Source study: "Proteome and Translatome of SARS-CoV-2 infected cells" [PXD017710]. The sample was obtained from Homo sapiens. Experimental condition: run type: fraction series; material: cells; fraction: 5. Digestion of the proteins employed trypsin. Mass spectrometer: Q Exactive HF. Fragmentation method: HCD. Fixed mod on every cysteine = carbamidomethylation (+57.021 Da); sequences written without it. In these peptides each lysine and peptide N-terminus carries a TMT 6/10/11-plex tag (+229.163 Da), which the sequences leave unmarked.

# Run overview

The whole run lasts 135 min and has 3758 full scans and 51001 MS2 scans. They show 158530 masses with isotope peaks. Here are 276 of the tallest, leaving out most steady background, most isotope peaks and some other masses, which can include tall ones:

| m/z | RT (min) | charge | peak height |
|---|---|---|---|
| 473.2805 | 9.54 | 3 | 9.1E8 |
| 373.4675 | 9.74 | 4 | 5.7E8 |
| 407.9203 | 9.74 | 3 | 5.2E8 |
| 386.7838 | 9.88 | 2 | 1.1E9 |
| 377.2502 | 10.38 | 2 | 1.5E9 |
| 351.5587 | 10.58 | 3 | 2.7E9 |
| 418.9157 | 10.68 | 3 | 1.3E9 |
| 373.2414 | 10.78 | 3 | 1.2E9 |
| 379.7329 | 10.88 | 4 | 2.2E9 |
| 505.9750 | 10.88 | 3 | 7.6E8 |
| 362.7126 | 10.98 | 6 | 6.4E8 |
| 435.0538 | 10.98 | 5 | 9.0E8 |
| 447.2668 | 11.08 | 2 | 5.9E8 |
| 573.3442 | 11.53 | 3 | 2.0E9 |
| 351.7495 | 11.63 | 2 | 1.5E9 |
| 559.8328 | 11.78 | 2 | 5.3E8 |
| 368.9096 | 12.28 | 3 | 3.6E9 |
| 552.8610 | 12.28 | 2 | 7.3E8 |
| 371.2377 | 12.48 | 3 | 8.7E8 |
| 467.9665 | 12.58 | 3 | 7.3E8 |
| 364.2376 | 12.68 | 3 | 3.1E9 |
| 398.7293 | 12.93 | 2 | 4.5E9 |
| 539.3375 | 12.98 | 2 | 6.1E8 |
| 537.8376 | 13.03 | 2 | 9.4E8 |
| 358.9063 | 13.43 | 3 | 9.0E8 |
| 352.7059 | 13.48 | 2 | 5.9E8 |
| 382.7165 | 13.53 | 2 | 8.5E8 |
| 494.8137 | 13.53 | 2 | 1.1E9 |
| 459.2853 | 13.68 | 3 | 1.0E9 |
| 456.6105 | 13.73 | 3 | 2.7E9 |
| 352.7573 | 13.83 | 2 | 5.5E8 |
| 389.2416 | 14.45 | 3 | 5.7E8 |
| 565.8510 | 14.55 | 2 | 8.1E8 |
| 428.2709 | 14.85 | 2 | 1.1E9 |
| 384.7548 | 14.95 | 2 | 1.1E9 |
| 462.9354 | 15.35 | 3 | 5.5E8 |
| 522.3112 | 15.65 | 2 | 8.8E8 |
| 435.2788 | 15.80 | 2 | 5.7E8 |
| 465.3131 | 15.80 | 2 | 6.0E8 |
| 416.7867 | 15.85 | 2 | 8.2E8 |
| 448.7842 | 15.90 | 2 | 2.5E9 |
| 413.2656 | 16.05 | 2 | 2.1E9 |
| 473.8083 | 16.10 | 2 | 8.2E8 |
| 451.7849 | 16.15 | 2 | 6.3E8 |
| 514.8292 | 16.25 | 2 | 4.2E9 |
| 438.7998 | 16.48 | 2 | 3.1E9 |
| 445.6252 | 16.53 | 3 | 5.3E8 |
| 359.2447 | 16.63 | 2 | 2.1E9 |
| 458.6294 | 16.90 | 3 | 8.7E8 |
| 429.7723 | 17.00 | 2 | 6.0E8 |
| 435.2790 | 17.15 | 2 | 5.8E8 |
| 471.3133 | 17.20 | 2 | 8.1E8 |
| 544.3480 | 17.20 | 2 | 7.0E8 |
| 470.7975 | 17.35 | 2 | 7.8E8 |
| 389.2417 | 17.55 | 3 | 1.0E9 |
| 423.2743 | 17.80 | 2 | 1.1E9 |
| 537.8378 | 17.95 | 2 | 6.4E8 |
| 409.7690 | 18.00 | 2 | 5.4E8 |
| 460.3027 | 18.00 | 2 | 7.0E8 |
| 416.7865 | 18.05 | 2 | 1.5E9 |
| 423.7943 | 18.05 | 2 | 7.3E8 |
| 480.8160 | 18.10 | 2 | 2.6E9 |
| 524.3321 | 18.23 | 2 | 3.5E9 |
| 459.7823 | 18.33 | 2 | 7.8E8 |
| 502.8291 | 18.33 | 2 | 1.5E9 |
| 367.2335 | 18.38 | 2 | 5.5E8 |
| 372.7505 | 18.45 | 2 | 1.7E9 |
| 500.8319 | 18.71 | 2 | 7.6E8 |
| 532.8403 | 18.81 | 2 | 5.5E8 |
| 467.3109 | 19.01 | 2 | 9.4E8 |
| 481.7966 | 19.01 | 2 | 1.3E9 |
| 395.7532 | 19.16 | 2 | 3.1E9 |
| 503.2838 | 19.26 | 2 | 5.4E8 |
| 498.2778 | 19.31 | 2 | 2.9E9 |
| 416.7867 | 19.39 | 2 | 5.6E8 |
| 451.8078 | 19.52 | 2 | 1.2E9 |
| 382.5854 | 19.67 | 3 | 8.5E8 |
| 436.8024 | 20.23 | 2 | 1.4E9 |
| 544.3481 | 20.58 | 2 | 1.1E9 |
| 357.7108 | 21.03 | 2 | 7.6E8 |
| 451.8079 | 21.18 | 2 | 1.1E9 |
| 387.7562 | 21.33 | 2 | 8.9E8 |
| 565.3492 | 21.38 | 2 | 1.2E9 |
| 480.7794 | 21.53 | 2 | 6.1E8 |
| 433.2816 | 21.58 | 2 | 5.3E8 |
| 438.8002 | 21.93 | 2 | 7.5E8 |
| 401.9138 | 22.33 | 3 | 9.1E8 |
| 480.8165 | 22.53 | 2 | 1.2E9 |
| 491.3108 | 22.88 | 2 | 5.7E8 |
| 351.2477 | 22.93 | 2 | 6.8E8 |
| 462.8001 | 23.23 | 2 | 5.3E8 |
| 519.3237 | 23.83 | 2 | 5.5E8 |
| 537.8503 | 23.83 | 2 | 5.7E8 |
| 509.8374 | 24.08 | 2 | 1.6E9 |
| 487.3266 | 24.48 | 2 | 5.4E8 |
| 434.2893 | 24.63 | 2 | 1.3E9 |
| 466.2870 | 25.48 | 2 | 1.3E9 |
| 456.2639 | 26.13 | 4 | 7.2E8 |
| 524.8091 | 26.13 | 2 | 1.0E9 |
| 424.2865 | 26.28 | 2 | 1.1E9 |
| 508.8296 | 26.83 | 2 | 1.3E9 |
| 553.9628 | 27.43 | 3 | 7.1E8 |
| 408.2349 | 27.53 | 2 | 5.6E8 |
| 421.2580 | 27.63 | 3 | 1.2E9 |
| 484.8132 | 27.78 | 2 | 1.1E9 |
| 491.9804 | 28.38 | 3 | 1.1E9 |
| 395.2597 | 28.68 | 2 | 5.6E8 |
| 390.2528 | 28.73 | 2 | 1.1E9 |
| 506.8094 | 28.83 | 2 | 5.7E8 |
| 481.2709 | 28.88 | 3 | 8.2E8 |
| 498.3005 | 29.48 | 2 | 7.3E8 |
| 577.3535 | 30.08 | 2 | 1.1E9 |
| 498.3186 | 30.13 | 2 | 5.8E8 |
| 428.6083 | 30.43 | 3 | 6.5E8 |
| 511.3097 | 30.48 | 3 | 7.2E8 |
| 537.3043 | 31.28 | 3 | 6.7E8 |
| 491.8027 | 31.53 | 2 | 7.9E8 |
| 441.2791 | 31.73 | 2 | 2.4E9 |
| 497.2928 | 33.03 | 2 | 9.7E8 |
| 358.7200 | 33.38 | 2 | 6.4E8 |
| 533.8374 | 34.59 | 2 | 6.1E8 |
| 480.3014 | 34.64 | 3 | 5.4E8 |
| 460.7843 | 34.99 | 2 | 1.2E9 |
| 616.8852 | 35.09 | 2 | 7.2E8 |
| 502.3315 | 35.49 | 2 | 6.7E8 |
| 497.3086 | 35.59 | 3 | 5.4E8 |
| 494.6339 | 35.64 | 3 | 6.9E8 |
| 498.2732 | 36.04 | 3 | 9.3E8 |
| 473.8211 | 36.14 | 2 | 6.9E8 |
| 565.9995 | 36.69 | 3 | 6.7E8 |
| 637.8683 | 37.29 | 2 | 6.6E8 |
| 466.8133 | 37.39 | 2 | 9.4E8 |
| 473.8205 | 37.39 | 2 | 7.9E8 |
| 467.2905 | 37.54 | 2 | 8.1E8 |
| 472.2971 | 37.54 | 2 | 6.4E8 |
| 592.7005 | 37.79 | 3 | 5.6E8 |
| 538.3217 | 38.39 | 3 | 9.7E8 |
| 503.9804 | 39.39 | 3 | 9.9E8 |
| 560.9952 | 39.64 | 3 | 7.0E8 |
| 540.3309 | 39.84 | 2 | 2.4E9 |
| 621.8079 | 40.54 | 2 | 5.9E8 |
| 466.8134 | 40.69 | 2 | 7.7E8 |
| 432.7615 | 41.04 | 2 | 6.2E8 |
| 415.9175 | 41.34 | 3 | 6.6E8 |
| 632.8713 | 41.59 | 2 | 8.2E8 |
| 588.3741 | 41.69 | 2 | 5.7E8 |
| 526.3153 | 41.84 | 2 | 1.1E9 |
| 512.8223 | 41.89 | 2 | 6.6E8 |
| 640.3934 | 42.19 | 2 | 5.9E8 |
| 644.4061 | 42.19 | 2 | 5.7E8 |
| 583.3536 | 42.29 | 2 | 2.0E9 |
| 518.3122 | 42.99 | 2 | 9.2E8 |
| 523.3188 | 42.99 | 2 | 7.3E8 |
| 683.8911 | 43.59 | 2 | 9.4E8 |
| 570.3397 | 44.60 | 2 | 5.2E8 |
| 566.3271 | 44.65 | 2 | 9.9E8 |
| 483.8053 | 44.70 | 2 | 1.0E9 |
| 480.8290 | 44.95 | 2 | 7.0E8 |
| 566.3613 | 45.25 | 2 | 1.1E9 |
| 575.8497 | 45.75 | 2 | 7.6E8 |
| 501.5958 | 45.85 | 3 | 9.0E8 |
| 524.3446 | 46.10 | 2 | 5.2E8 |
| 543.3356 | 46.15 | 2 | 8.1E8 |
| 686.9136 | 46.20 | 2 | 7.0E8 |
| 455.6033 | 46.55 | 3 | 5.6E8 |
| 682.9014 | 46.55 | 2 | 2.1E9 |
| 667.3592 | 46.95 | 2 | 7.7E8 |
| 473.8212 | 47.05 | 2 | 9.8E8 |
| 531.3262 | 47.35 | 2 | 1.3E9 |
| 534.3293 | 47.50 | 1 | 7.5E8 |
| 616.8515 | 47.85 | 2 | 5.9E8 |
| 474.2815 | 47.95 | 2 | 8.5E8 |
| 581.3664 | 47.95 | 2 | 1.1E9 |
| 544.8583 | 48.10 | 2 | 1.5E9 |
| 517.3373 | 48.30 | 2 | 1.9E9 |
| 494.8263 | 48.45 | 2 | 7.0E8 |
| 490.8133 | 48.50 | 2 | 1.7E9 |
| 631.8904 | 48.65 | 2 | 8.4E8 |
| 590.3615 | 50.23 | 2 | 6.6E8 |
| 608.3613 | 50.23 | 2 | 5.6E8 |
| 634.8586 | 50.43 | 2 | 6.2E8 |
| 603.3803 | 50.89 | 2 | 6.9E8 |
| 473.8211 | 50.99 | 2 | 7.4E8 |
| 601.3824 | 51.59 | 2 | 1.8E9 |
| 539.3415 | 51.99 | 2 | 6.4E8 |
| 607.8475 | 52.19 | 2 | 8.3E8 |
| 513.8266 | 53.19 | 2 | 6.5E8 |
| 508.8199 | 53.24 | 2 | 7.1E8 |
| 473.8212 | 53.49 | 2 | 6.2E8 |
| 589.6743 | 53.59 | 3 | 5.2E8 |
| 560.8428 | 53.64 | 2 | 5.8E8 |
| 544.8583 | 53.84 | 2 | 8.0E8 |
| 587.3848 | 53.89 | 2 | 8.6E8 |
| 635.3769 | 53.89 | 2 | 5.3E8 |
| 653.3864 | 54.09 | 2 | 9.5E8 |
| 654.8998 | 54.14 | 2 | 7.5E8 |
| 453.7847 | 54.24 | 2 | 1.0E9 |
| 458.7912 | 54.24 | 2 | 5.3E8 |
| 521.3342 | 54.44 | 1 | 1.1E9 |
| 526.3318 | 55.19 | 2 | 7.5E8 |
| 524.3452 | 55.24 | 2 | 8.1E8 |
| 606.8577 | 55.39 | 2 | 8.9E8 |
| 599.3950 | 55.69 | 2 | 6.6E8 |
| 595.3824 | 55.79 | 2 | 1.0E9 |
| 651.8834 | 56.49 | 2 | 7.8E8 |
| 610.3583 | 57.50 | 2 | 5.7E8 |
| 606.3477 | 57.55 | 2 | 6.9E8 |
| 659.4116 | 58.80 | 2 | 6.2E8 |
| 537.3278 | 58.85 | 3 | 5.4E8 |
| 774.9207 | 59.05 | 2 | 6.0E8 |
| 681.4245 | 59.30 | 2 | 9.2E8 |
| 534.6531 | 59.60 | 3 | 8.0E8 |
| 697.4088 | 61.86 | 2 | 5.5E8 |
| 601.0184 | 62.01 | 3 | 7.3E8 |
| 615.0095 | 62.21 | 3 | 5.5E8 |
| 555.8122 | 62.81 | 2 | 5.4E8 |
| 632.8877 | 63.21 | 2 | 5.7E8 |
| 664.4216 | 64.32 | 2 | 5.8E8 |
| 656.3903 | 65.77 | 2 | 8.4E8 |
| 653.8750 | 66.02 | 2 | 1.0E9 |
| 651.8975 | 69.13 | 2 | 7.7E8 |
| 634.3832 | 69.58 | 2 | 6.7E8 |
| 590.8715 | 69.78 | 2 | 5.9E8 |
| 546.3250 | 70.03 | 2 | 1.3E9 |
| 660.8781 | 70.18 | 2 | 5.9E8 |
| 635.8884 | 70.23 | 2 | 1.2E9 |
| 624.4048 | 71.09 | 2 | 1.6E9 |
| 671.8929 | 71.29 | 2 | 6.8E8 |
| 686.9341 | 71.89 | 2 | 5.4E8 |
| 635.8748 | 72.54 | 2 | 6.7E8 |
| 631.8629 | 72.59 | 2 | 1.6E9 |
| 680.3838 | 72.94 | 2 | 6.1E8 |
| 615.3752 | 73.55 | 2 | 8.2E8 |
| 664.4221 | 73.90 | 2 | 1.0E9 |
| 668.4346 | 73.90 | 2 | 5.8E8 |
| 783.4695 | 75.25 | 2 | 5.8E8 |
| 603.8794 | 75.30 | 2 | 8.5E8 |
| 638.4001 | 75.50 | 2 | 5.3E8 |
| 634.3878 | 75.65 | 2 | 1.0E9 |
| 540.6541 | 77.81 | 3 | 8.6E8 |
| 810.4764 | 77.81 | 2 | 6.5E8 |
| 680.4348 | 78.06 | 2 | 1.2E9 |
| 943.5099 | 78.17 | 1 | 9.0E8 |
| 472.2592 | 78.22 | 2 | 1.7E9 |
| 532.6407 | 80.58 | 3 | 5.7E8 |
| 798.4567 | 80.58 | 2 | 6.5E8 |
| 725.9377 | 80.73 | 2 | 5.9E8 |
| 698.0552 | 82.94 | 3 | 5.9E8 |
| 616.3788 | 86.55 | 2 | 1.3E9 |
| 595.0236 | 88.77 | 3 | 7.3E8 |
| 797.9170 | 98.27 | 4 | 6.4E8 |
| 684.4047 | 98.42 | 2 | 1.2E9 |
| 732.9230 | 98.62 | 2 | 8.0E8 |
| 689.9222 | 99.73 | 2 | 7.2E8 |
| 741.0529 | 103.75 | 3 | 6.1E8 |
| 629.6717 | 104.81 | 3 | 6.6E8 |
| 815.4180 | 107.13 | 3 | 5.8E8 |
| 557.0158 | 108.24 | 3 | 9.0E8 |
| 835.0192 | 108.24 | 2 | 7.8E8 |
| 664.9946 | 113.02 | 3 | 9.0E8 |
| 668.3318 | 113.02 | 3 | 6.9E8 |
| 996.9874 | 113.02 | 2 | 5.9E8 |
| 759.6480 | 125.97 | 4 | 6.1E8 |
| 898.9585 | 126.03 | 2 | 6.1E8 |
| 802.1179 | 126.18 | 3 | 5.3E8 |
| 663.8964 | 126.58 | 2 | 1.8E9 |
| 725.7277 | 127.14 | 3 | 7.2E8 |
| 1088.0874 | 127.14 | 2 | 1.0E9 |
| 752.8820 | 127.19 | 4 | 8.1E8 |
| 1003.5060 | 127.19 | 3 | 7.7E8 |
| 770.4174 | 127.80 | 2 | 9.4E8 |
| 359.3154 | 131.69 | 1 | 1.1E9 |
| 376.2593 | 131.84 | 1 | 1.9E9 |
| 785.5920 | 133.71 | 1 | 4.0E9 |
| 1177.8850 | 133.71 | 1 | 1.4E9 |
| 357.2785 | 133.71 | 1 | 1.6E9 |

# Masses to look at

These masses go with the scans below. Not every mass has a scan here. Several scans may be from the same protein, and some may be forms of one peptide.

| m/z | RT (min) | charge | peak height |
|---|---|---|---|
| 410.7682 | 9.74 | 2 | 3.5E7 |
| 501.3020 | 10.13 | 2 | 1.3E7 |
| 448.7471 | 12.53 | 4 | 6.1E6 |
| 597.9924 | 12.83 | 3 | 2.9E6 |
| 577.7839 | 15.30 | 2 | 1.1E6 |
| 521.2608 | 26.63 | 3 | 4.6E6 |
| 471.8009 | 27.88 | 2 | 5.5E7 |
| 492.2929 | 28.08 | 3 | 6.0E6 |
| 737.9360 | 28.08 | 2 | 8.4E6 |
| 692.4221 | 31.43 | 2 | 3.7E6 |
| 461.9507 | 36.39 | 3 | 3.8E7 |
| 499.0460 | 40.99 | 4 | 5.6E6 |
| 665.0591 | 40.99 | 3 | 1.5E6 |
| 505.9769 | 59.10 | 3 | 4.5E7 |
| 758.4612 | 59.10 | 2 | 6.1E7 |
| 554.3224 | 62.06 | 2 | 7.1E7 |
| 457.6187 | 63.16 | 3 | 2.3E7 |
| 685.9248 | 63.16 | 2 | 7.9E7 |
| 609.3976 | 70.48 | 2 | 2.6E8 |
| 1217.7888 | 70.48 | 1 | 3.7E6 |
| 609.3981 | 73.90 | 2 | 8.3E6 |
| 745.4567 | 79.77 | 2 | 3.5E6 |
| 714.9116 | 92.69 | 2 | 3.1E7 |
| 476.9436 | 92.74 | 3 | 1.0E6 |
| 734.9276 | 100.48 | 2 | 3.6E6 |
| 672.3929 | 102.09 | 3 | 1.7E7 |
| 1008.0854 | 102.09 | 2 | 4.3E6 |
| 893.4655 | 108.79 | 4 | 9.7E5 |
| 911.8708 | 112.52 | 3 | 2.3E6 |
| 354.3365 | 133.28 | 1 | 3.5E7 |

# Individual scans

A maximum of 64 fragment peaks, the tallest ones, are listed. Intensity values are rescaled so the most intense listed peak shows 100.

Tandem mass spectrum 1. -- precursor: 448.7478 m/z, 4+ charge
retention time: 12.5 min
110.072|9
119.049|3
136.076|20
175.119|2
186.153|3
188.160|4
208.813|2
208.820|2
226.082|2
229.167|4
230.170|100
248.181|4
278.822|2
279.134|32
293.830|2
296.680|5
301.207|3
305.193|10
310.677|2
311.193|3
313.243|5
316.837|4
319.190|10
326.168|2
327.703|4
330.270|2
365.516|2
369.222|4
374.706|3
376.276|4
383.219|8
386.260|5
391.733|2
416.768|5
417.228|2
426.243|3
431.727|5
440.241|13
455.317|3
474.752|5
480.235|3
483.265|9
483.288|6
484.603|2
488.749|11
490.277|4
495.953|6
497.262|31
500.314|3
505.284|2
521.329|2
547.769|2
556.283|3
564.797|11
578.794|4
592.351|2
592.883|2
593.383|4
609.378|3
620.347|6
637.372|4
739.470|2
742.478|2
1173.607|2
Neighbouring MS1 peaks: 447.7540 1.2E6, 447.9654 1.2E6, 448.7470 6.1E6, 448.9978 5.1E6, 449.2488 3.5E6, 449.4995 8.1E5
Assigned peaks: 230.170 cleaved tag; 279.134 y2; 497.262 b7²⁺; 136.076 immonium Y; 440.241 b6²⁺; 488.749 b7-NH3²⁺; 319.190 b4²⁺; 110.072 immonium H; 383.219 b5²⁺; 483.288 b3-NH3; 620.347 b4-NH3; 431.727 b6-NH3²⁺; 637.372 b4; 578.794 b8²⁺; 374.706 b5-NH3²⁺; 455.317 int. KP; 500.314 b3; 609.378 a4; 505.284 b9³⁺; 310.677 b4-NH3²⁺; 293.830 b6³⁺; 521.329 int. YK
Peptide candidates:
1. RGGHQNNYKPY | 99%
From: Isoform 3 of Heterogeneous nuclear ribonucleoprotein A/B (HNRNPAB, Q99729-3) (or a close relative)

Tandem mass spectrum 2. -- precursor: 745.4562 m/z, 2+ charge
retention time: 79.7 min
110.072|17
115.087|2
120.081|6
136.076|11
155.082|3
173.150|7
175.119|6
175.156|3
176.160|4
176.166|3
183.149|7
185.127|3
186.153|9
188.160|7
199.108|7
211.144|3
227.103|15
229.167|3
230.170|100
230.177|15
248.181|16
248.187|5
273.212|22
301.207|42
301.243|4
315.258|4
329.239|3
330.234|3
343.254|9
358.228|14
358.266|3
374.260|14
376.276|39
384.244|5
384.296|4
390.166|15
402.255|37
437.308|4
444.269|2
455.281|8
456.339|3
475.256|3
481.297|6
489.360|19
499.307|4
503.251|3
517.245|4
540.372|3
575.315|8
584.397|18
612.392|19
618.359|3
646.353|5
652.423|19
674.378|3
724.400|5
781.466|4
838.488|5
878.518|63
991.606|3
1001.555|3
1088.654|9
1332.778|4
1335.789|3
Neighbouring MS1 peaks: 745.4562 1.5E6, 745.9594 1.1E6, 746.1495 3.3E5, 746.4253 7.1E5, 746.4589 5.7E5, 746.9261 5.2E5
Assigned peaks: 230.170 cleaved tag; 878.518 y5; 301.207 b1; 376.276 y1; 402.255 b2; 273.212 a1; 489.360 y2; 612.392 b4; 652.423 y3; 584.397 a4; 227.103 int. PE; 390.166 int. PEY; 374.260 a2; 136.076 immonium Y; 1088.654 y7; 183.149 int. PI-CO; 199.108 int. TP; 481.297 b3-H2O; 838.488 b6; 384.244 b2-H2O; 781.466 y4; 499.307 b3; 211.144 int. PI; 503.251 int. IPEY; 1001.555 b7; 358.266 y1-H2O; 991.606 y6
Peptide candidates:
1. ATPIPEYLK | 99%
From: DDB1- and CUL4-associated factor 16 (DCAF16, Q9NXF7)

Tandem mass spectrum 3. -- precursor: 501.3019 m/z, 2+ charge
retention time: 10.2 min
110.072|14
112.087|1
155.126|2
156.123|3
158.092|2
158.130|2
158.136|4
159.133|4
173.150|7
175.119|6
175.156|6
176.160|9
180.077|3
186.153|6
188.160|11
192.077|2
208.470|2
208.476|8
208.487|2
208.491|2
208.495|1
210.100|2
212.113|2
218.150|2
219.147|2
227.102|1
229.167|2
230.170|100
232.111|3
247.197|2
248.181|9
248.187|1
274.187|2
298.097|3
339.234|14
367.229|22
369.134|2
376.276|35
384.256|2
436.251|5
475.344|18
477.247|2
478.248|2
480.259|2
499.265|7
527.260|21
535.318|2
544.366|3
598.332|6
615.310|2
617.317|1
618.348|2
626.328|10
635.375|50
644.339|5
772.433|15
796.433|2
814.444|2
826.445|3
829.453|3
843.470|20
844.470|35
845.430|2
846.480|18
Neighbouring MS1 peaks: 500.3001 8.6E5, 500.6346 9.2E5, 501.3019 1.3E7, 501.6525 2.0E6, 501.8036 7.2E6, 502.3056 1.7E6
Assigned peaks: none made
Peptide candidates: not identified

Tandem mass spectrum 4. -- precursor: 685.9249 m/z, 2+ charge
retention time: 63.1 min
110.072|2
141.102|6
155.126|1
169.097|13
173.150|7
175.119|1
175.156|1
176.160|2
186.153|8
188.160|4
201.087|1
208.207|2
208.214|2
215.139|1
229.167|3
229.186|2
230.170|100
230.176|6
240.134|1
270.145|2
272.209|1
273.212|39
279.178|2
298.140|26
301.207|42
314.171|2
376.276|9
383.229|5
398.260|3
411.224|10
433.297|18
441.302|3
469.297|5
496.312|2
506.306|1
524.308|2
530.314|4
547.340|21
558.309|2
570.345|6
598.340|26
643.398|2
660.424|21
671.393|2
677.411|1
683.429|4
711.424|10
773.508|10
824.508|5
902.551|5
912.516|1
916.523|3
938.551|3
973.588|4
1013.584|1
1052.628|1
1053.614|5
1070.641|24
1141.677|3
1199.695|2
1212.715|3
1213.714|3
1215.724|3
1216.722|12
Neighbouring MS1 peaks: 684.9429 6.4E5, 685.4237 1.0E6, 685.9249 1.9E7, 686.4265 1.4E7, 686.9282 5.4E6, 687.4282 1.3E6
Assigned peaks: 230.170 cleaved tag; 301.207 b1; 273.212 a1; 598.340 b4; 298.140 int. PAE; 1070.641 y8; 547.340 y3; 660.424 y4; 433.297 y2; 169.097 int. PA; 711.424 b5; 773.508 y5; 411.224 int. PAEI; 376.276 y1; 570.345 a4; 141.102 int. PA-CO; 902.551 y6; 824.508 b6; 469.297 b3; 1053.614 y8-NH3; 683.429 a5; 530.314 y3-NH3; 973.588 y7; 441.302 a3; 938.551 b7; 398.260 b2; 643.398 y4-NH3; 524.308 int. PAEIL; 314.171 int. AEI; 1052.628 y8-H2O; 677.411 prec-NH3²⁺; 201.087 int. AE
Peptide candidates:
1. APAEILNGK | 99%
From: C-1-tetrahydrofolate synthase, cytoplasmic (MTHFD1, P11586)

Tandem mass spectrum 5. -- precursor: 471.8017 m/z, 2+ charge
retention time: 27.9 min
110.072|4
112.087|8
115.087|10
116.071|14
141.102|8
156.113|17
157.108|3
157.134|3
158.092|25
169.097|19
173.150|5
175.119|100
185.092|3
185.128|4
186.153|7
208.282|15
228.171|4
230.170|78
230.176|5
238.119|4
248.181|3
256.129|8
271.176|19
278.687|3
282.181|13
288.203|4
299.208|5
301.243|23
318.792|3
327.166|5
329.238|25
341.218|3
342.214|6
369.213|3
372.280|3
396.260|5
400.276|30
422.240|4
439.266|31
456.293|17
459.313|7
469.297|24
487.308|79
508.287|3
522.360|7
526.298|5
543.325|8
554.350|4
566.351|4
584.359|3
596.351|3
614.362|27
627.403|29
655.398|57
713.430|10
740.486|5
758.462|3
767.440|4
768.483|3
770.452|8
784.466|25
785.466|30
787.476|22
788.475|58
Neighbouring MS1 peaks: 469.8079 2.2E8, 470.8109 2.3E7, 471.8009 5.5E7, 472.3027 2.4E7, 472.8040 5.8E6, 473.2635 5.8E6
Assigned peaks: 175.119 y1; 487.308 b3; 230.170 cleaved tag; 655.398 b5; 439.266 y4-NH3; 400.276 b2; 627.403 a5; 614.362 y6; 158.092 y1-NH3; 329.238 b1; 469.297 b3-H2O; 301.243 a1; 271.176 y2-NH3; 169.097 int. PA; 456.293 y4; 282.181 int. PAL; 543.325 y5; 112.087 immonium R-NH3; 256.129 int. ASP; 141.102 int. PA-CO; 459.313 a3; 342.214 y3-NH3; 740.486 a6; 526.298 y5-NH3; 327.166 int. ASPA; 185.128 int. AL; 566.351 b4-H2O; 288.203 y2; 238.119 int. ASP-H2O; 157.108 y1-H2O; 768.483 b6; 157.134 int. AL-CO; 584.359 b4; 185.092 int. SP; 372.280 a2; 369.213 int. SPAL; 596.351 y6-H2O
Peptide candidates:
1. VASPALR | 99%
From: Importin subunit alpha-7 (KPNA6, O60684)

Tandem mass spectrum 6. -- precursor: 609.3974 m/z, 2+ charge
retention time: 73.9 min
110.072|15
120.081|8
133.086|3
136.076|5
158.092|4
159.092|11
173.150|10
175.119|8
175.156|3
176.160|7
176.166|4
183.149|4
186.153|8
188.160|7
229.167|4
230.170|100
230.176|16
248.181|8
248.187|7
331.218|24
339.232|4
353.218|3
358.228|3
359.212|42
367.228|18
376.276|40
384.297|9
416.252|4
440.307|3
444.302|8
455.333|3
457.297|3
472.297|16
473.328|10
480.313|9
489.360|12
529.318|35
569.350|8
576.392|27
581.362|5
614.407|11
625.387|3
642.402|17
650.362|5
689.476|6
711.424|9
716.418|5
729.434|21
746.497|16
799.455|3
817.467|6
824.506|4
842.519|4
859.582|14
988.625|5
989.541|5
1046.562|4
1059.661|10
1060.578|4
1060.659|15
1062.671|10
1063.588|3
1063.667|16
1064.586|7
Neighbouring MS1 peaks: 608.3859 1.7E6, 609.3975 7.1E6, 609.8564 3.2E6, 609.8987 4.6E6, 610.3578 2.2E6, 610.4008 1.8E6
Assigned peaks: 230.170 cleaved tag; 359.212 b1; 376.276 y1; 529.318 b3; 576.392 y3; 331.218 a1; 729.434 b5; 642.402 b4; 746.497 y5; 472.297 b2; 859.582 y6; 489.360 y2; 614.407 a4; 711.424 b5-H2O; 444.302 a2; 689.476 y4; 824.506 b6-H2O; 842.519 b6
Peptide candidates:
1. ELGISIK | 85%
2. ELGISLK | 15%
I/L variants: identical fragment masses.
From: Small ribosomal subunit protein uS10m (MRPS10, P82664) (or a close relative)

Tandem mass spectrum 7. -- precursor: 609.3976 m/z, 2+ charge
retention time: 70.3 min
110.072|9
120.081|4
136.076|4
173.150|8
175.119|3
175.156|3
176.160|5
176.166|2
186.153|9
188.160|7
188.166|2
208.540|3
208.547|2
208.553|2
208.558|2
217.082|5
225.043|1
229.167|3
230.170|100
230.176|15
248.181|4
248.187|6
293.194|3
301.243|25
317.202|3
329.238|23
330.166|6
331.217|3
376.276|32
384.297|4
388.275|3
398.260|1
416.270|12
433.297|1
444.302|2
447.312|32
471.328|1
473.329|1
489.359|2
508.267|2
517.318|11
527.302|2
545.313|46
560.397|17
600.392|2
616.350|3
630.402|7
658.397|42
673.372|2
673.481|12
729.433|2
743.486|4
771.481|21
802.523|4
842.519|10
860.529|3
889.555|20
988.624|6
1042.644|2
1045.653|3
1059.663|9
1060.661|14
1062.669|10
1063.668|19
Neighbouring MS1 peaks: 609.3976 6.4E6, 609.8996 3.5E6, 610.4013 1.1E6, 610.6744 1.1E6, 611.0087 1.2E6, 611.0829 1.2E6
Assigned peaks: 230.170 cleaved tag; 545.313 b3; 658.397 b4; 376.276 y1; 447.312 y2; 301.243 a1; 329.238 b1; 771.481 b5; 889.555 y6; 560.397 y3; 673.481 y4; 416.270 b2; 517.318 a3; 842.519 b6; 630.402 a4; 330.166 int. SEL; 217.082 int. SE; 743.486 a5; 802.523 y5; 388.275 a2; 600.392 prec-H2O²⁺; 527.302 b3-H2O; 398.260 b2-H2O
Peptide candidates:
1. VSELIAK | 99%
From: Protein mono-ADP-ribosyltransferase PARP4 (PARP4, Q9UKK3)

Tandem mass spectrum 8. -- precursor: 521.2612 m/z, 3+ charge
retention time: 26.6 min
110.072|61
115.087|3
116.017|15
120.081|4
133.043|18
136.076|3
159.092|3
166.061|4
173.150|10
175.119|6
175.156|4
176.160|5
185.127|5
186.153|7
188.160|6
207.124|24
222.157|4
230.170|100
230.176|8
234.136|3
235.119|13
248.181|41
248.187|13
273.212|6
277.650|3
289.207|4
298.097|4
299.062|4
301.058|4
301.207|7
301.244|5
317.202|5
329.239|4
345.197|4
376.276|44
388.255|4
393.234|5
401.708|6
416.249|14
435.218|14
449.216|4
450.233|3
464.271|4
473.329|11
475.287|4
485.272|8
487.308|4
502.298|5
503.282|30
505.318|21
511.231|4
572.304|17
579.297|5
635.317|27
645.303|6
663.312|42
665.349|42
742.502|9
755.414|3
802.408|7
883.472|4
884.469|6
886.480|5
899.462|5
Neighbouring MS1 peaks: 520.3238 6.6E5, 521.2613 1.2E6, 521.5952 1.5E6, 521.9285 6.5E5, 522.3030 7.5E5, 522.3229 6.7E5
Assigned peaks: 230.170 cleaved tag; 110.072 immonium H; 376.276 y1; 663.312 b3; 665.349 y3; 503.282 b2; 635.317 a3; 207.124 int. PH-CO; 505.318 y2; 133.043 immonium C(cam); 416.249 b1; 235.119 int. PH; 485.272 b2-H2O; 802.408 y4; 401.708 y4²⁺; 645.303 b3-H2O; 899.462 y5; 449.216 b5²⁺; 487.308 y2-H2O; 388.255 a1; 475.287 a2; 298.097 int. HC; 159.092 immonium W; 450.233 y5²⁺
Peptide candidates:
1. WSCPHCEK | 99%
From: Chromodomain-helicase-DNA-binding protein 4 (CHD4, Q14839) (or a close relative)

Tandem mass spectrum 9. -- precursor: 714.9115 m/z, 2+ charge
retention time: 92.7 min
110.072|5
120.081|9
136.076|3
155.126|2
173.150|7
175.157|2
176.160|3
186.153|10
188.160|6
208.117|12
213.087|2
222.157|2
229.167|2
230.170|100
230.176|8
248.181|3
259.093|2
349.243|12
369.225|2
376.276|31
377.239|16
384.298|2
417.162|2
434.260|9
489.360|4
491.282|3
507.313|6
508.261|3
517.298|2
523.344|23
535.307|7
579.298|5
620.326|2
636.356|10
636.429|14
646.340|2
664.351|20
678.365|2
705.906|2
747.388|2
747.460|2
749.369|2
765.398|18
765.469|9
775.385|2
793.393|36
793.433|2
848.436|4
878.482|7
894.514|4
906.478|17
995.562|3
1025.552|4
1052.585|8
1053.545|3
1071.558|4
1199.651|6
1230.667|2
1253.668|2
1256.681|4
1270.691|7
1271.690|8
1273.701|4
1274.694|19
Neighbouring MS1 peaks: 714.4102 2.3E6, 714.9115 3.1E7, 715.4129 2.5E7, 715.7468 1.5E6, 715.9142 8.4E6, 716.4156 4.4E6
Assigned peaks: 230.170 cleaved tag; 793.393 b5; 376.276 y1; 523.344 y2; 664.351 b4; 765.398 a5; 906.478 b6; 377.239 b1; 636.429 y3; 349.243 a1; 636.356 a4; 434.260 b2; 765.469 y4; 120.081 immonium F; 1052.585 y7; 535.307 b3; 878.482 a6; 507.313 a3; 894.514 y5; 1025.552 a7; 1053.545 b7; 995.562 y6; 747.460 y4-H2O; 259.093 int. EE; 646.340 b4-H2O; 417.162 int. GTEE; 517.298 b3-H2O; 775.385 b5-H2O; 705.906 prec-H2O²⁺
Peptide candidates:
1. FGTEELFK | 99%
From: Chromodomain-helicase-DNA-binding protein 4 (CHD4, Q14839) (or a close relative)

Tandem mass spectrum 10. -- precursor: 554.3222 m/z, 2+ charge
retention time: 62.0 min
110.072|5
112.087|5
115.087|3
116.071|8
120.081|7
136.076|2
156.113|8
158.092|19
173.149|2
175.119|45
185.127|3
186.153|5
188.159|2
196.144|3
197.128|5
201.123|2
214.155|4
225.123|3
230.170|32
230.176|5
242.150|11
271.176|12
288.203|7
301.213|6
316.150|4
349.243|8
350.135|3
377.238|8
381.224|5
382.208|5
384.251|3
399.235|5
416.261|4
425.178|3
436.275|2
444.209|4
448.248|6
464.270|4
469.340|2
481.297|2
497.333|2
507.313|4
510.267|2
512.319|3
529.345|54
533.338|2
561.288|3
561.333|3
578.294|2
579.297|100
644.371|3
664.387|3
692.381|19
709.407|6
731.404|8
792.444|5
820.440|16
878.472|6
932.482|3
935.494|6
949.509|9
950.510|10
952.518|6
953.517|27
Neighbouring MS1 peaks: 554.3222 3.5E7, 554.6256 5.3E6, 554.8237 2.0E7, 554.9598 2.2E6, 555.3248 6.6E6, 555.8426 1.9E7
Assigned peaks: 579.297 b3; 529.345 y4; 175.119 y1; 230.170 cleaved tag; 158.092 y1-NH3; 692.381 b4; 820.440 b5; 271.176 y2-NH3; 242.150 int. IQ; 731.404 y6; 377.238 b1; 349.243 a1; 120.081 immonium F; 288.203 y2; 112.087 immonium R-NH3; 792.444 a5; 399.235 y3-NH3; 214.155 int. IQ-CO; 444.209 int. SDIQ; 416.261 y3; 464.270 b2; 316.150 int. SDI; 664.387 a4; 512.319 y4-NH3; 644.371 y5; 561.288 b3-H2O; 436.275 a2
Peptide candidates:
1. FSDIQIR | 99%
From: C-1-tetrahydrofolate synthase, cytoplasmic (MTHFD1, P11586)

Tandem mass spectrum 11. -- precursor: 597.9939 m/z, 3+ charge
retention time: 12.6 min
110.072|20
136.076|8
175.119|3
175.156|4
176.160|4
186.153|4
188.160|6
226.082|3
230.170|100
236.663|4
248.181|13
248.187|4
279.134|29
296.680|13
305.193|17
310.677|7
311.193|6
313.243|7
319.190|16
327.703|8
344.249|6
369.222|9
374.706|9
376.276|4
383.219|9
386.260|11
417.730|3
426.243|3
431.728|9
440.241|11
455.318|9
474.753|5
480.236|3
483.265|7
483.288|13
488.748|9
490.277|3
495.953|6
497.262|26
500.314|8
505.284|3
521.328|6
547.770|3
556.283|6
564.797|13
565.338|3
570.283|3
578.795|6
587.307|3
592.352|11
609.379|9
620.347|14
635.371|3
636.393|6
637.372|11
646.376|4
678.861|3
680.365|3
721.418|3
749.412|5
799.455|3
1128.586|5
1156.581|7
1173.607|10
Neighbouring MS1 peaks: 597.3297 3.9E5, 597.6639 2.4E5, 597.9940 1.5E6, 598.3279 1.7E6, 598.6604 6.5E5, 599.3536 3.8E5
The same neutral mass as scan 1, at another charge and at about the same time. Recurring here: that scan's b3, b4, b4²⁺, b5²⁺, b6²⁺, b7²⁺, b8²⁺ and y2.
Assigned peaks: 230.170 cleaved tag; 279.134 y2; 497.262 b7²⁺; 110.072 immonium H; 319.190 b4²⁺; 620.347 b4-NH3; 483.288 b3-NH3; 440.241 b6²⁺; 637.372 b4; 383.219 b5²⁺; 431.728 b6-NH3²⁺; 488.748 b7-NH3²⁺; 374.706 b5-NH3²⁺; 609.379 a4; 136.076 immonium Y; 500.314 b3; 310.677 b4-NH3²⁺; 1156.581 b8; 636.393 y3; 578.795 b8²⁺; 1128.586 a8; 749.412 int. NNYK; 635.371 int. NYK; 799.455 y4; 570.283 b8-NH3²⁺
Peptide candidates:
1. RGGHQNNYKPY | 99%
From: Isoform 3 of Heterogeneous nuclear ribonucleoprotein A/B (HNRNPAB, Q99729-3) (or a close relative)

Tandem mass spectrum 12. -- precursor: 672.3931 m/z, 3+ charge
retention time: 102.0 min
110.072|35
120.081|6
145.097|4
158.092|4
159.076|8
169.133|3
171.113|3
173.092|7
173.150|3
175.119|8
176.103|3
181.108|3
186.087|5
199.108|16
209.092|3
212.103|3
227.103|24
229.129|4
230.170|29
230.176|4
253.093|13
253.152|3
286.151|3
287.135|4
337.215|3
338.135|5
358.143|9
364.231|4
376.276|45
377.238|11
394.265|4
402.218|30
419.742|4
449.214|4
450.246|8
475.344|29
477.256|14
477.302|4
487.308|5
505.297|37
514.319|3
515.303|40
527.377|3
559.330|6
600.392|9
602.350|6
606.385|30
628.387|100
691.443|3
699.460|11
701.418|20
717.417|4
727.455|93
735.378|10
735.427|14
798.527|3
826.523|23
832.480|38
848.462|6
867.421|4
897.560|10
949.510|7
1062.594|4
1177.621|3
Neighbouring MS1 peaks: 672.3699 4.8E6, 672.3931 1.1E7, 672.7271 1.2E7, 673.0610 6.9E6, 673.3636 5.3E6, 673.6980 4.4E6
Assigned peaks: 628.387 b4; 727.455 b5; 376.276 y1; 515.303 b3; 832.480 y5; 402.218 b2; 606.385 y3; 230.170 cleaved tag; 475.344 y2; 227.103 int. PE; 826.523 b6; 199.108 int. PE-CO; 735.427 y4; 699.460 a5; 897.560 b7; 358.143 int. PEM; 600.392 a4; 159.076 int. TG; 173.092 int. AT; 186.087 int. GQ; 487.308 a3; 158.092 int. GQ-CO; 717.417 y4-H2O; 287.135 int. TGQ; 145.097 int. AT-CO; 798.527 a6; 171.113 int. VA; 209.092 int. PE-H2O
Peptide candidates:
1. GDILVVATGQPEMVK | 99%
From: C-1-tetrahydrofolate synthase, cytoplasmic (MTHFD1, P11586)

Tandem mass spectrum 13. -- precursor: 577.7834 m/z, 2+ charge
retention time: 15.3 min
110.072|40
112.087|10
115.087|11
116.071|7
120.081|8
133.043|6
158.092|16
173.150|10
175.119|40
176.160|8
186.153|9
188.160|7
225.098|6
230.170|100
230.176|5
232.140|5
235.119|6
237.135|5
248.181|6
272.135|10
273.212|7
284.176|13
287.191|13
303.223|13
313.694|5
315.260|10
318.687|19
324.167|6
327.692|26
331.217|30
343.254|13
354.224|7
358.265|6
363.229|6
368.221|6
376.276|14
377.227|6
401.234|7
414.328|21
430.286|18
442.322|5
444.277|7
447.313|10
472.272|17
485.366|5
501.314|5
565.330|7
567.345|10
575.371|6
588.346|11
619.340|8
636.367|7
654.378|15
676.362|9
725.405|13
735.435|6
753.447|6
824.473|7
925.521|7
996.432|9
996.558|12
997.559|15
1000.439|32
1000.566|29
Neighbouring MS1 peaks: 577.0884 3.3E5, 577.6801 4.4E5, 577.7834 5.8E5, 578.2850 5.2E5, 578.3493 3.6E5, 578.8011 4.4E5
Assigned peaks: 230.170 cleaved tag; 175.119 y1; 472.272 b3; 158.092 y1-NH3; 287.191 b1; 112.087 immonium R-NH3; 676.362 b5; 120.081 immonium F; 619.340 b4; 401.234 b2; 444.277 a3; 133.043 immonium C(cam); 232.140 y2
Peptide candidates:
1. GNAFGSCGR | 99%
From: Disintegrin and metalloproteinase domain-containing protein 15 (ADAM15, Q13444)

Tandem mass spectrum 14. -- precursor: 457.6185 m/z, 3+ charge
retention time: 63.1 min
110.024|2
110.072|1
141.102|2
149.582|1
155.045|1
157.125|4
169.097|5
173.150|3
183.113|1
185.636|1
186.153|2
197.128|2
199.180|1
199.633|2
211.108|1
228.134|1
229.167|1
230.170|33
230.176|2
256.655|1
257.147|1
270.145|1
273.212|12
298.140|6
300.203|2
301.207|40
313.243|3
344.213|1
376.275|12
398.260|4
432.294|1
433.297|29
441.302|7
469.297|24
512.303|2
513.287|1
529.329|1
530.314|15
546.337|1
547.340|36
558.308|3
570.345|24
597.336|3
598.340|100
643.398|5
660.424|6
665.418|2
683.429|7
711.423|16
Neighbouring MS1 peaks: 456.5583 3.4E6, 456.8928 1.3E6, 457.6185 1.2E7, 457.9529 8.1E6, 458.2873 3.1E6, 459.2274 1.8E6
The same neutral mass as scan 4, in a different charge state and at about the same time. The peaks in common include that scan's b2, b3, b4, b5, y1, y2, y3 and y4.
Assigned peaks: 598.340 b4; 301.207 b1; 547.340 y3; 230.170 cleaved tag; 433.297 y2; 469.297 b3; 570.345 a4; 711.423 b5; 530.314 y3-NH3; 376.275 y1; 273.212 a1; 441.302 a3; 683.429 a5; 660.424 y4; 298.140 int. PAE; 643.398 y4-NH3; 169.097 int. PA; 398.260 b2; 141.102 int. PA-CO; 228.134 int. LN; 529.329 y3-H2O
Peptide candidates:
1. APAEILNGK | 99%
From: C-1-tetrahydrofolate synthase, cytoplasmic (MTHFD1, P11586)

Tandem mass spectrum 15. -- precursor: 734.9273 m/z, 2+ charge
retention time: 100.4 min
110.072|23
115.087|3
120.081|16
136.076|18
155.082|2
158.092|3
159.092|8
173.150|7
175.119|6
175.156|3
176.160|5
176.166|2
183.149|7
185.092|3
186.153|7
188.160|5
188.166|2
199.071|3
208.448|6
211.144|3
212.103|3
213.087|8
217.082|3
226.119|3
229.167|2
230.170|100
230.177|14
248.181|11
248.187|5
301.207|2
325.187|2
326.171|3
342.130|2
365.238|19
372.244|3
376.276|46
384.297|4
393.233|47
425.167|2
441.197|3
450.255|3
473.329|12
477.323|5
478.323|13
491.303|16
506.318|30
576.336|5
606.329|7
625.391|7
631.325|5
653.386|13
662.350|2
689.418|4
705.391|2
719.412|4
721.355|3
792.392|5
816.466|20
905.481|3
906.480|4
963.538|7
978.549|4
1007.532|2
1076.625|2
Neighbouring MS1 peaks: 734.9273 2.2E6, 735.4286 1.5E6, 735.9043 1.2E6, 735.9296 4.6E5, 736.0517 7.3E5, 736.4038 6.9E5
Assigned peaks: 230.170 cleaved tag; 393.233 b1; 376.276 y1; 506.318 b2; 816.466 y5; 365.238 a1; 136.076 immonium Y; 491.303 y2; 120.081 immonium F; 653.386 b3; 478.323 a2; 625.391 a3; 183.149 int. PL-CO; 963.538 y6; 606.329 y3; 719.412 y4; 978.549 b6; 211.144 int. PL; 326.171 int. PLD; 441.197 int. PLDD; 1076.625 y7
Peptide candidates:
1. YIFPLDDK | 99%
From: Protein mono-ADP-ribosyltransferase PARP4 (PARP4, Q9UKK3)

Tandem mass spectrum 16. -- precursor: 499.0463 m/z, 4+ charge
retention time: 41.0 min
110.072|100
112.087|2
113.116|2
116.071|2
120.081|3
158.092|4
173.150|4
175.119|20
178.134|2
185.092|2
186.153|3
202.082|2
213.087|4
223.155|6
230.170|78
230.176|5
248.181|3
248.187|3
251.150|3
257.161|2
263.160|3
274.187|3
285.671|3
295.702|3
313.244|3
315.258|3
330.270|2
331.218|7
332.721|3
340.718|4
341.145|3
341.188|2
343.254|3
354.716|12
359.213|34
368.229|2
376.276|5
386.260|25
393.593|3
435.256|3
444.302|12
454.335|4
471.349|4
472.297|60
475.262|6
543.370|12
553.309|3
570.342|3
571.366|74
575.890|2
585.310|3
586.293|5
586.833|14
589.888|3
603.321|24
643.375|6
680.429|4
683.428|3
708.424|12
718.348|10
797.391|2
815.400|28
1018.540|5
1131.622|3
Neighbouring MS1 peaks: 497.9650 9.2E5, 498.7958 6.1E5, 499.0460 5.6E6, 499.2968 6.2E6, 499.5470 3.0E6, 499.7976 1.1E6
Assigned peaks: 110.072 immonium H; 230.170 cleaved tag; 571.366 b3; 472.297 b2; 359.213 b1; 815.400 y7; 603.321 y5; 175.119 y1; 586.833 y8²⁺; 354.716 b4²⁺; 543.370 a3; 444.302 a2; 708.424 b4; 718.348 y6; 331.218 a1; 223.155 int. HI-CO; 475.262 y4; 643.375 y9²⁺; 586.293 y5-NH3; 471.349 int. IK; 680.429 a4; 158.092 y1-NH3; 213.087 int. PD; 585.310 y5-H2O; 341.145 int. PDQ; 570.342 int. KPD; 274.187 y2; 251.150 int. HI; 683.428 int. IKPD; 393.593 b6³⁺; 589.888 b6²⁺; 185.092 int. PD-CO; 797.391 y7-H2O; 112.087 immonium R-NH3; 257.161 y2-NH3; 202.082 int. SN
Peptide candidates:
1. ELVHIKPDQSNVR | 99%
From: Solute carrier family 12 member 4 (SLC12A4, Q9UP95)

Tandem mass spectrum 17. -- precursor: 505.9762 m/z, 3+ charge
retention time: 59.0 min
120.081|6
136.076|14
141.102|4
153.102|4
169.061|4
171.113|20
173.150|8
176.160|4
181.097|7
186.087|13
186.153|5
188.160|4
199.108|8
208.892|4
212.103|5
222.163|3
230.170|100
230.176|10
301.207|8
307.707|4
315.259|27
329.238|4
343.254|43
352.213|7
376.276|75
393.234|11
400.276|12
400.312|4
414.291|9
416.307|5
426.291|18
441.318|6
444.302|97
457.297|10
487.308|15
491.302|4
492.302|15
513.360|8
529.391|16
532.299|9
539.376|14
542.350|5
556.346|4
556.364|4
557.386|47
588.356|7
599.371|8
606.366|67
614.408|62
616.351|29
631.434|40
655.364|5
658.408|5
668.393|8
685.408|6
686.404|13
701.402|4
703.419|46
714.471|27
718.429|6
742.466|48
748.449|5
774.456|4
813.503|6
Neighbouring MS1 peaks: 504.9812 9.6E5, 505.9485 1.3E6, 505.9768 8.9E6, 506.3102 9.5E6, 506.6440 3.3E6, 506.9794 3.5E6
Assigned peaks: 230.170 cleaved tag; 444.302 b2; 376.276 y1; 606.366 y3; 614.408 b4; 742.466 b5; 557.386 b3; 703.419 y4; 343.254 b1; 714.471 a5; 315.259 a1; 171.113 int. IG; 426.291 b2-H2O; 529.391 a3; 487.308 y2-H2O; 539.376 b3-H2O; 186.087 int. GQ; 199.108 int. PT; 181.097 int. PT-H2O; 352.213 y4²⁺; 588.356 y3-H2O; 813.503 b6; 685.408 y4-H2O; 416.307 a2; 774.456 y5
Peptide candidates:
1. ITIGQAPTEK | 99%
From: C-1-tetrahydrofolate synthase, cytoplasmic (MTHFD1, P11586)

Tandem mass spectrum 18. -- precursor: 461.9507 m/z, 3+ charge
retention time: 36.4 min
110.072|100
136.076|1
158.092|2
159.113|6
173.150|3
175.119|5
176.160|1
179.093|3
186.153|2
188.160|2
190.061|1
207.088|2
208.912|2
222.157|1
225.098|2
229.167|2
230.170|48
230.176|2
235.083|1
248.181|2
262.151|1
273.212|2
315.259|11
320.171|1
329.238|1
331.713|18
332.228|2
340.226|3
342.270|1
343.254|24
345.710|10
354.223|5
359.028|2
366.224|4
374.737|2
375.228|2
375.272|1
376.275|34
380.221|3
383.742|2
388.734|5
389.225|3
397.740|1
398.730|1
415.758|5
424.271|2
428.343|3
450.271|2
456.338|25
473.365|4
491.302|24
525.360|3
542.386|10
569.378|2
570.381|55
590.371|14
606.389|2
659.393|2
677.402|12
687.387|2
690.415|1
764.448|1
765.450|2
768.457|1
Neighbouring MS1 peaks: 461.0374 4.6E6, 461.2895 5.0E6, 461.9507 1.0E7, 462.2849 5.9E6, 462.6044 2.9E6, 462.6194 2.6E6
Assigned peaks: 110.072 immonium H; 570.381 b3; 230.170 cleaved tag; 376.275 y1; 456.338 b2; 491.302 y2; 343.254 b1; 590.371 y3; 677.402 y4; 315.259 a1; 345.710 b4-NH3²⁺; 542.386 a3; 388.734 b5-H2O²⁺; 354.223 b4²⁺; 389.225 b5-NH3²⁺; 428.343 a2; 225.098 int. HS; 207.088 int. HS-H2O; 659.393 y4-H2O; 398.730 y5-H2O²⁺; 397.740 b5²⁺; 690.415 b4-NH3
Peptide candidates:
1. ILNHSVDK | 60%
2. IINHSVDK | 40%
I/L variants: identical fragment masses.
From: Chromodomain-helicase-DNA-binding protein 4 (CHD4, Q14839) (or a close relative)

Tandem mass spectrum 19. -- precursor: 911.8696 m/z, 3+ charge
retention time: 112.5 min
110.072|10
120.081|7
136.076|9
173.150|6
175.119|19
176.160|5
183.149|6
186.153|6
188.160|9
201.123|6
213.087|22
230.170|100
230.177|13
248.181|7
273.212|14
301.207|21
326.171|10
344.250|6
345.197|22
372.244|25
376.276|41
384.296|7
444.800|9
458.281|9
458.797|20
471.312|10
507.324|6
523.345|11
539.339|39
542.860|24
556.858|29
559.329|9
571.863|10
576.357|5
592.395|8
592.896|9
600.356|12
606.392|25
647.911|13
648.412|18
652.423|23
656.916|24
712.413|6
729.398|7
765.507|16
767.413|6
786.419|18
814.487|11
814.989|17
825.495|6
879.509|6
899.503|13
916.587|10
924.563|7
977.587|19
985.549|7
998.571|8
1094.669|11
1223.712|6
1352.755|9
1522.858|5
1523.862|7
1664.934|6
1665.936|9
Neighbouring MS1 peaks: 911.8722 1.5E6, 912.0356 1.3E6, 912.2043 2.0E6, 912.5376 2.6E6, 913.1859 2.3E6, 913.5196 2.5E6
Assigned peaks: 230.170 cleaved tag; 376.276 y1; 539.339 y2; 556.858 b6²⁺; 606.392 b7²⁺; 656.916 b8²⁺; 652.423 y3; 345.197 b1; 458.797 b4²⁺; 977.587 y6; 648.412 b8-H2O²⁺ 13C; 814.989 b11²⁺ 13C; 765.507 y4; 647.911 b8-H2O²⁺; 814.487 b11²⁺; 326.171 int. PDI; 916.587 b4; 458.281 b2; 559.329 b3; 136.076 immonium Y; 507.324 b5²⁺
Peptide candidates:
1. DLTKPVVTISDEPDILYK | 99%
From: Small ribosomal subunit protein uS10m (MRPS10, P82664)

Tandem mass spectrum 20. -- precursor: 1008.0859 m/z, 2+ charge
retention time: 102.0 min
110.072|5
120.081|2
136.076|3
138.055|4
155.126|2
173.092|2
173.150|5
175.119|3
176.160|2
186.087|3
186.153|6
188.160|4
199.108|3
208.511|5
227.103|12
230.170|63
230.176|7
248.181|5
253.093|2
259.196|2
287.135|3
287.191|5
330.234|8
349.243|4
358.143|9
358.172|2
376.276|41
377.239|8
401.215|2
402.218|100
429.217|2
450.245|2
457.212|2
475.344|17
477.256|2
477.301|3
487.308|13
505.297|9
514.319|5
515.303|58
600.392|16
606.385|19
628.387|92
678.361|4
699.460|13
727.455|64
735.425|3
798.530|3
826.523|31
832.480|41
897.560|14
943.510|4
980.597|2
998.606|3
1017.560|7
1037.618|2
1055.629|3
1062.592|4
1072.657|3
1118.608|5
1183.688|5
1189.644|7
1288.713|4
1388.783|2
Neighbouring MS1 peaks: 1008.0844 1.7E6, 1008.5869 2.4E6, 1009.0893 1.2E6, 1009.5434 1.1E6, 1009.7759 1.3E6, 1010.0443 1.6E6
Same neutral mass as scan 12, at another charge and at about the same time. Recurring here: that scan's b5, b6, b7, y1, y2, y3, y4 and y5.
Assigned peaks: 402.218 b2; 628.387 b4; 727.455 b5; 230.170 cleaved tag; 515.303 b3; 376.276 y1; 832.480 y5; 826.523 b6; 606.385 y3; 475.344 y2; 600.392 a4; 897.560 b7; 699.460 a5; 487.308 a3; 227.103 int. PE; 358.143 int. PEM; 1189.644 y9; 1017.560 y7; 1183.688 b10; 287.191 b1; 1118.608 y8; 943.510 y6-NH3; 1288.713 y10; 199.108 int. PE-CO; 998.606 b8; 287.135 int. TGQ; 798.530 a6; 1055.629 b9; 735.425 y4; 186.087 int. GQ; 457.212 int. PEMV; 980.597 b8-H2O; 1037.618 b9-H2O; 173.092 int. AT; 358.172 int. ATGQ; 259.196 a1
Peptide candidates:
1. GDILVVATGQPEMVK | 99%
From: C-1-tetrahydrofolate synthase, cytoplasmic (MTHFD1, P11586)

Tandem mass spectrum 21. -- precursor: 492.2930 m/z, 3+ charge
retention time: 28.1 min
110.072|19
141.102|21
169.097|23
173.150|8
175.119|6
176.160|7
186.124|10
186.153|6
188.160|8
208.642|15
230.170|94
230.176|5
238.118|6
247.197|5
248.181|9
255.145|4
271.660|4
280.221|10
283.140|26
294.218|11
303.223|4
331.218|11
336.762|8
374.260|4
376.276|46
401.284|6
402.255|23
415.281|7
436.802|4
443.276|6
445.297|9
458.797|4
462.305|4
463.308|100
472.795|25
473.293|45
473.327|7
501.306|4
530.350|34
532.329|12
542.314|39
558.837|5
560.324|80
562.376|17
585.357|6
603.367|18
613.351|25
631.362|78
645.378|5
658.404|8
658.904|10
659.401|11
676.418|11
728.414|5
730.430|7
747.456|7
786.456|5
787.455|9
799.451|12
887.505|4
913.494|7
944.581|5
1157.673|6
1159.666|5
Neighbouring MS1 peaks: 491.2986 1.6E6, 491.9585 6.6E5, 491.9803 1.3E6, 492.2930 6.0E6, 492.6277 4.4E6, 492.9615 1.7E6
Assigned peaks: 463.308 y2; 230.170 cleaved tag; 560.324 b4; 631.362 b5; 376.276 y1; 473.293 b3; 542.314 b4-H2O; 283.140 int. PAN; 613.351 b5-H2O; 169.097 int. AP; 402.255 b2; 141.102 int. AP-CO; 603.367 a5; 562.376 y3; 799.451 b7; 532.329 a4; 331.218 b1; 676.418 y4; 445.297 a3; 658.404 y4-H2O; 913.494 b8; 730.430 y5-NH3; 747.456 y5; 728.414 b6; 374.260 a2; 303.223 a1
Peptide candidates:
1. TAASAPANVSK | 99%
From: RalBP1-associated Eps domain-containing protein 1 (REPS1, Q96D71)
Probably co-isolated: KLEDGPK, charge 3, m/z 491.98; its peaks: 473.327 y2; 530.350 y3; 645.378 y4; 887.505 y6; 944.581 b4

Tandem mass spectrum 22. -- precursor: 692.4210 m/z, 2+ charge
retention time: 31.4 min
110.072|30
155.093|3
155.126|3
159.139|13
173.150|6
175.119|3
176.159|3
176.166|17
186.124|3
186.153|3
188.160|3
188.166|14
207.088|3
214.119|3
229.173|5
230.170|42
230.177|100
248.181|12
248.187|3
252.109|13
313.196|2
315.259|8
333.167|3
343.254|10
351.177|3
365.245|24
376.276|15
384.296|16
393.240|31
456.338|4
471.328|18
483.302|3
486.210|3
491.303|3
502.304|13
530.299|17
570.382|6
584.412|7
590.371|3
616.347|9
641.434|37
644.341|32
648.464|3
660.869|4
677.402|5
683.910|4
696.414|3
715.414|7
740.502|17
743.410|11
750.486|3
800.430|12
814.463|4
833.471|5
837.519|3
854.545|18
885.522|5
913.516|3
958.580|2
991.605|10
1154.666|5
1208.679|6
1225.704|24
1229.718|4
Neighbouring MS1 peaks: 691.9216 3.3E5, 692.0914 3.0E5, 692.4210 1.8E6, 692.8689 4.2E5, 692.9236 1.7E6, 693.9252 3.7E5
Assigned peaks: 230.170 cleaved tag; 110.072 immonium H; 376.276 y1; 343.254 b1; 315.259 a1; 570.382 b3; 677.402 y4; 456.338 b2; 814.463 y5; 683.910 prec-NH3²⁺; 590.371 y3; 491.303 y2
Peptide candidates:
1. ILNHSVDK | 55%
2. IINHSVDK | 35%
I/L variants: identical fragment masses.
From: Chromodomain-helicase-DNA-binding protein 4 (CHD4, Q14839) (or a close relative)

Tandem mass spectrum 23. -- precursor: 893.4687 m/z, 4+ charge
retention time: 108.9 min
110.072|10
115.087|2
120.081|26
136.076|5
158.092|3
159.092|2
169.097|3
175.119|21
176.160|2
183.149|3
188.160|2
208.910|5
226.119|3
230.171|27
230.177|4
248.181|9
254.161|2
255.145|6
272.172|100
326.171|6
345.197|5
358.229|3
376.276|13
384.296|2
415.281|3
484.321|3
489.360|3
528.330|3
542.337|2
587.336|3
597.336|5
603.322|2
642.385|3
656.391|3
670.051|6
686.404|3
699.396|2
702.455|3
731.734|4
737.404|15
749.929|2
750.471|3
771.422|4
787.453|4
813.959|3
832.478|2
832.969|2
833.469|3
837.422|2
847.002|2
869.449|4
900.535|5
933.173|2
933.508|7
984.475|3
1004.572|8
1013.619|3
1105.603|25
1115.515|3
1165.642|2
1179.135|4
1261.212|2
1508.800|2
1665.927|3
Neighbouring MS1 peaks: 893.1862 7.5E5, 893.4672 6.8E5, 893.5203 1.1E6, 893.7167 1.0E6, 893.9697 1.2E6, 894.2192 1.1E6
Assigned peaks: 272.172 y2; 230.171 cleaved tag; 120.081 immonium F; 1105.603 b15²⁺; 175.119 y1; 737.404 b15³⁺; 1004.572 b13²⁺; 670.051 b13³⁺; 326.171 int. PLD; 255.145 y2-NH3; 597.336 y5; 345.197 b1; 869.449 y8; 1179.135 b16²⁺; 1115.515 y10; 158.092 y1-NH3; 226.119 int. QP; 702.455 b2; 984.475 y9; 254.161 y2-H2O; 159.092 immonium W; 847.002 b10²⁺
Peptide candidates:
1. DKPVQIRPWNLSDSDFVMDGSQPLDPR | 90%
From: Cytoplasmic polyadenylation element-binding protein 2 (CPEB2, Q7Z5Q1) (or a close relative)

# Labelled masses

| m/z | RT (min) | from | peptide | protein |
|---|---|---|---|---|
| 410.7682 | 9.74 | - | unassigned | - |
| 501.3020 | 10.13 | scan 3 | unassigned | - |
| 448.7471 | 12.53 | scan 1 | RGGHQNNYKPY | HNRNPAB (or a close relative) |
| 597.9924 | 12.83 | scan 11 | RGGHQNNYKPY | HNRNPAB (or a close relative) |
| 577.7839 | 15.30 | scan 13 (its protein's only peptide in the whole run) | GNAFGSCGR | ADAM15 (rests on one peptide) |
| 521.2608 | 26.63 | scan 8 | WSCPHCEK | CHD4 (or a close relative) |
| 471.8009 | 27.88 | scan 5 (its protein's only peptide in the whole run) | VASPALR | KPNA6 (rests on one peptide) |
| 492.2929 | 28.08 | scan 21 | TAASAPANVSK | REPS1 |
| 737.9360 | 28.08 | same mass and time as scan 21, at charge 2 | TAASAPANVSK | REPS1 |
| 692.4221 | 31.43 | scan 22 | ILNHSVDK (I or L uncertain) | CHD4 (or a close relative) |
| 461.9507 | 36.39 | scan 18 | ILNHSVDK (I or L uncertain) | CHD4 (or a close relative) |
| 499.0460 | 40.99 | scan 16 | ELVHIKPDQSNVR | SLC12A4 |
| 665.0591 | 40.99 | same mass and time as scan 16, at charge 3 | ELVHIKPDQSNVR | SLC12A4 |
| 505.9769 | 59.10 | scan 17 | ITIGQAPTEK | MTHFD1 |
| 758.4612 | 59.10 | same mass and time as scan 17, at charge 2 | ITIGQAPTEK | MTHFD1 |
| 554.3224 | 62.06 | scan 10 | FSDIQIR | MTHFD1 |
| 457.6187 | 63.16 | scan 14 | APAEILNGK | MTHFD1 |
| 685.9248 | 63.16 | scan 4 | APAEILNGK | MTHFD1 |
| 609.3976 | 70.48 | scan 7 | VSELIAK | PARP4 |
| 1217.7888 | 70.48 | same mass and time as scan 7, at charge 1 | VSELIAK | PARP4 |
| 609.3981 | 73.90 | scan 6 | ELGISIK | MRPS10 (or a close relative) |
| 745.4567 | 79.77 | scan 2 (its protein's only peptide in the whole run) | ATPIPEYLK | DCAF16 (rests on one peptide) |
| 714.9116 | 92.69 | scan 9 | FGTEELFK | CHD4 (or a close relative) |
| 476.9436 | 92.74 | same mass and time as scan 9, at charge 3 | FGTEELFK | CHD4 (or a close relative) |
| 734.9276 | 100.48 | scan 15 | YIFPLDDK | PARP4 |
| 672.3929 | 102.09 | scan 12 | GDILVVATGQPEMVK | MTHFD1 |
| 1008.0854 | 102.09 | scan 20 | GDILVVATGQPEMVK | MTHFD1 |
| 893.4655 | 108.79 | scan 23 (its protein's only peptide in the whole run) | DKPVQIRPWNLSDSDFVMDGSQPLDPR | CPEB2 (or a close relative) (rests on one peptide) |
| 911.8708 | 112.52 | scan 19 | DLTKPVVTISDEPDILYK | MRPS10 |
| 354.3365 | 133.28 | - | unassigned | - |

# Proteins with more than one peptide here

- Scans 4, 10, 12, 14, 17 and 20: 4 peptides of C-1-tetrahydrofolate synthase, cytoplasmic (MTHFD1, P11586). These scans cover residues 2-10, 209-223, 489-495 and 544-553 of its 935 residues.
- Scans 6 and 19: 2 peptides of Small ribosomal subunit protein uS10m (MRPS10, P82664). These scans cover residues 57-74 and 101-107 of its 201 residues. 1 of the peptides could also come from a close relative.
- Scans 7 and 15: 2 peptides of Protein mono-ADP-ribosyltransferase PARP4 (PARP4, Q9UKK3). These scans cover residues 657-664 and 1194-1200 of its 1724 residues.
- Scans 8, 9, 18 and 22: 3 peptides of Chromodomain-helicase-DNA-binding protein 4 (CHD4, Q14839). These scans cover residues 409-416, 627-634 and 1221-1228 of its 1912 residues. Each could also come from a close relative.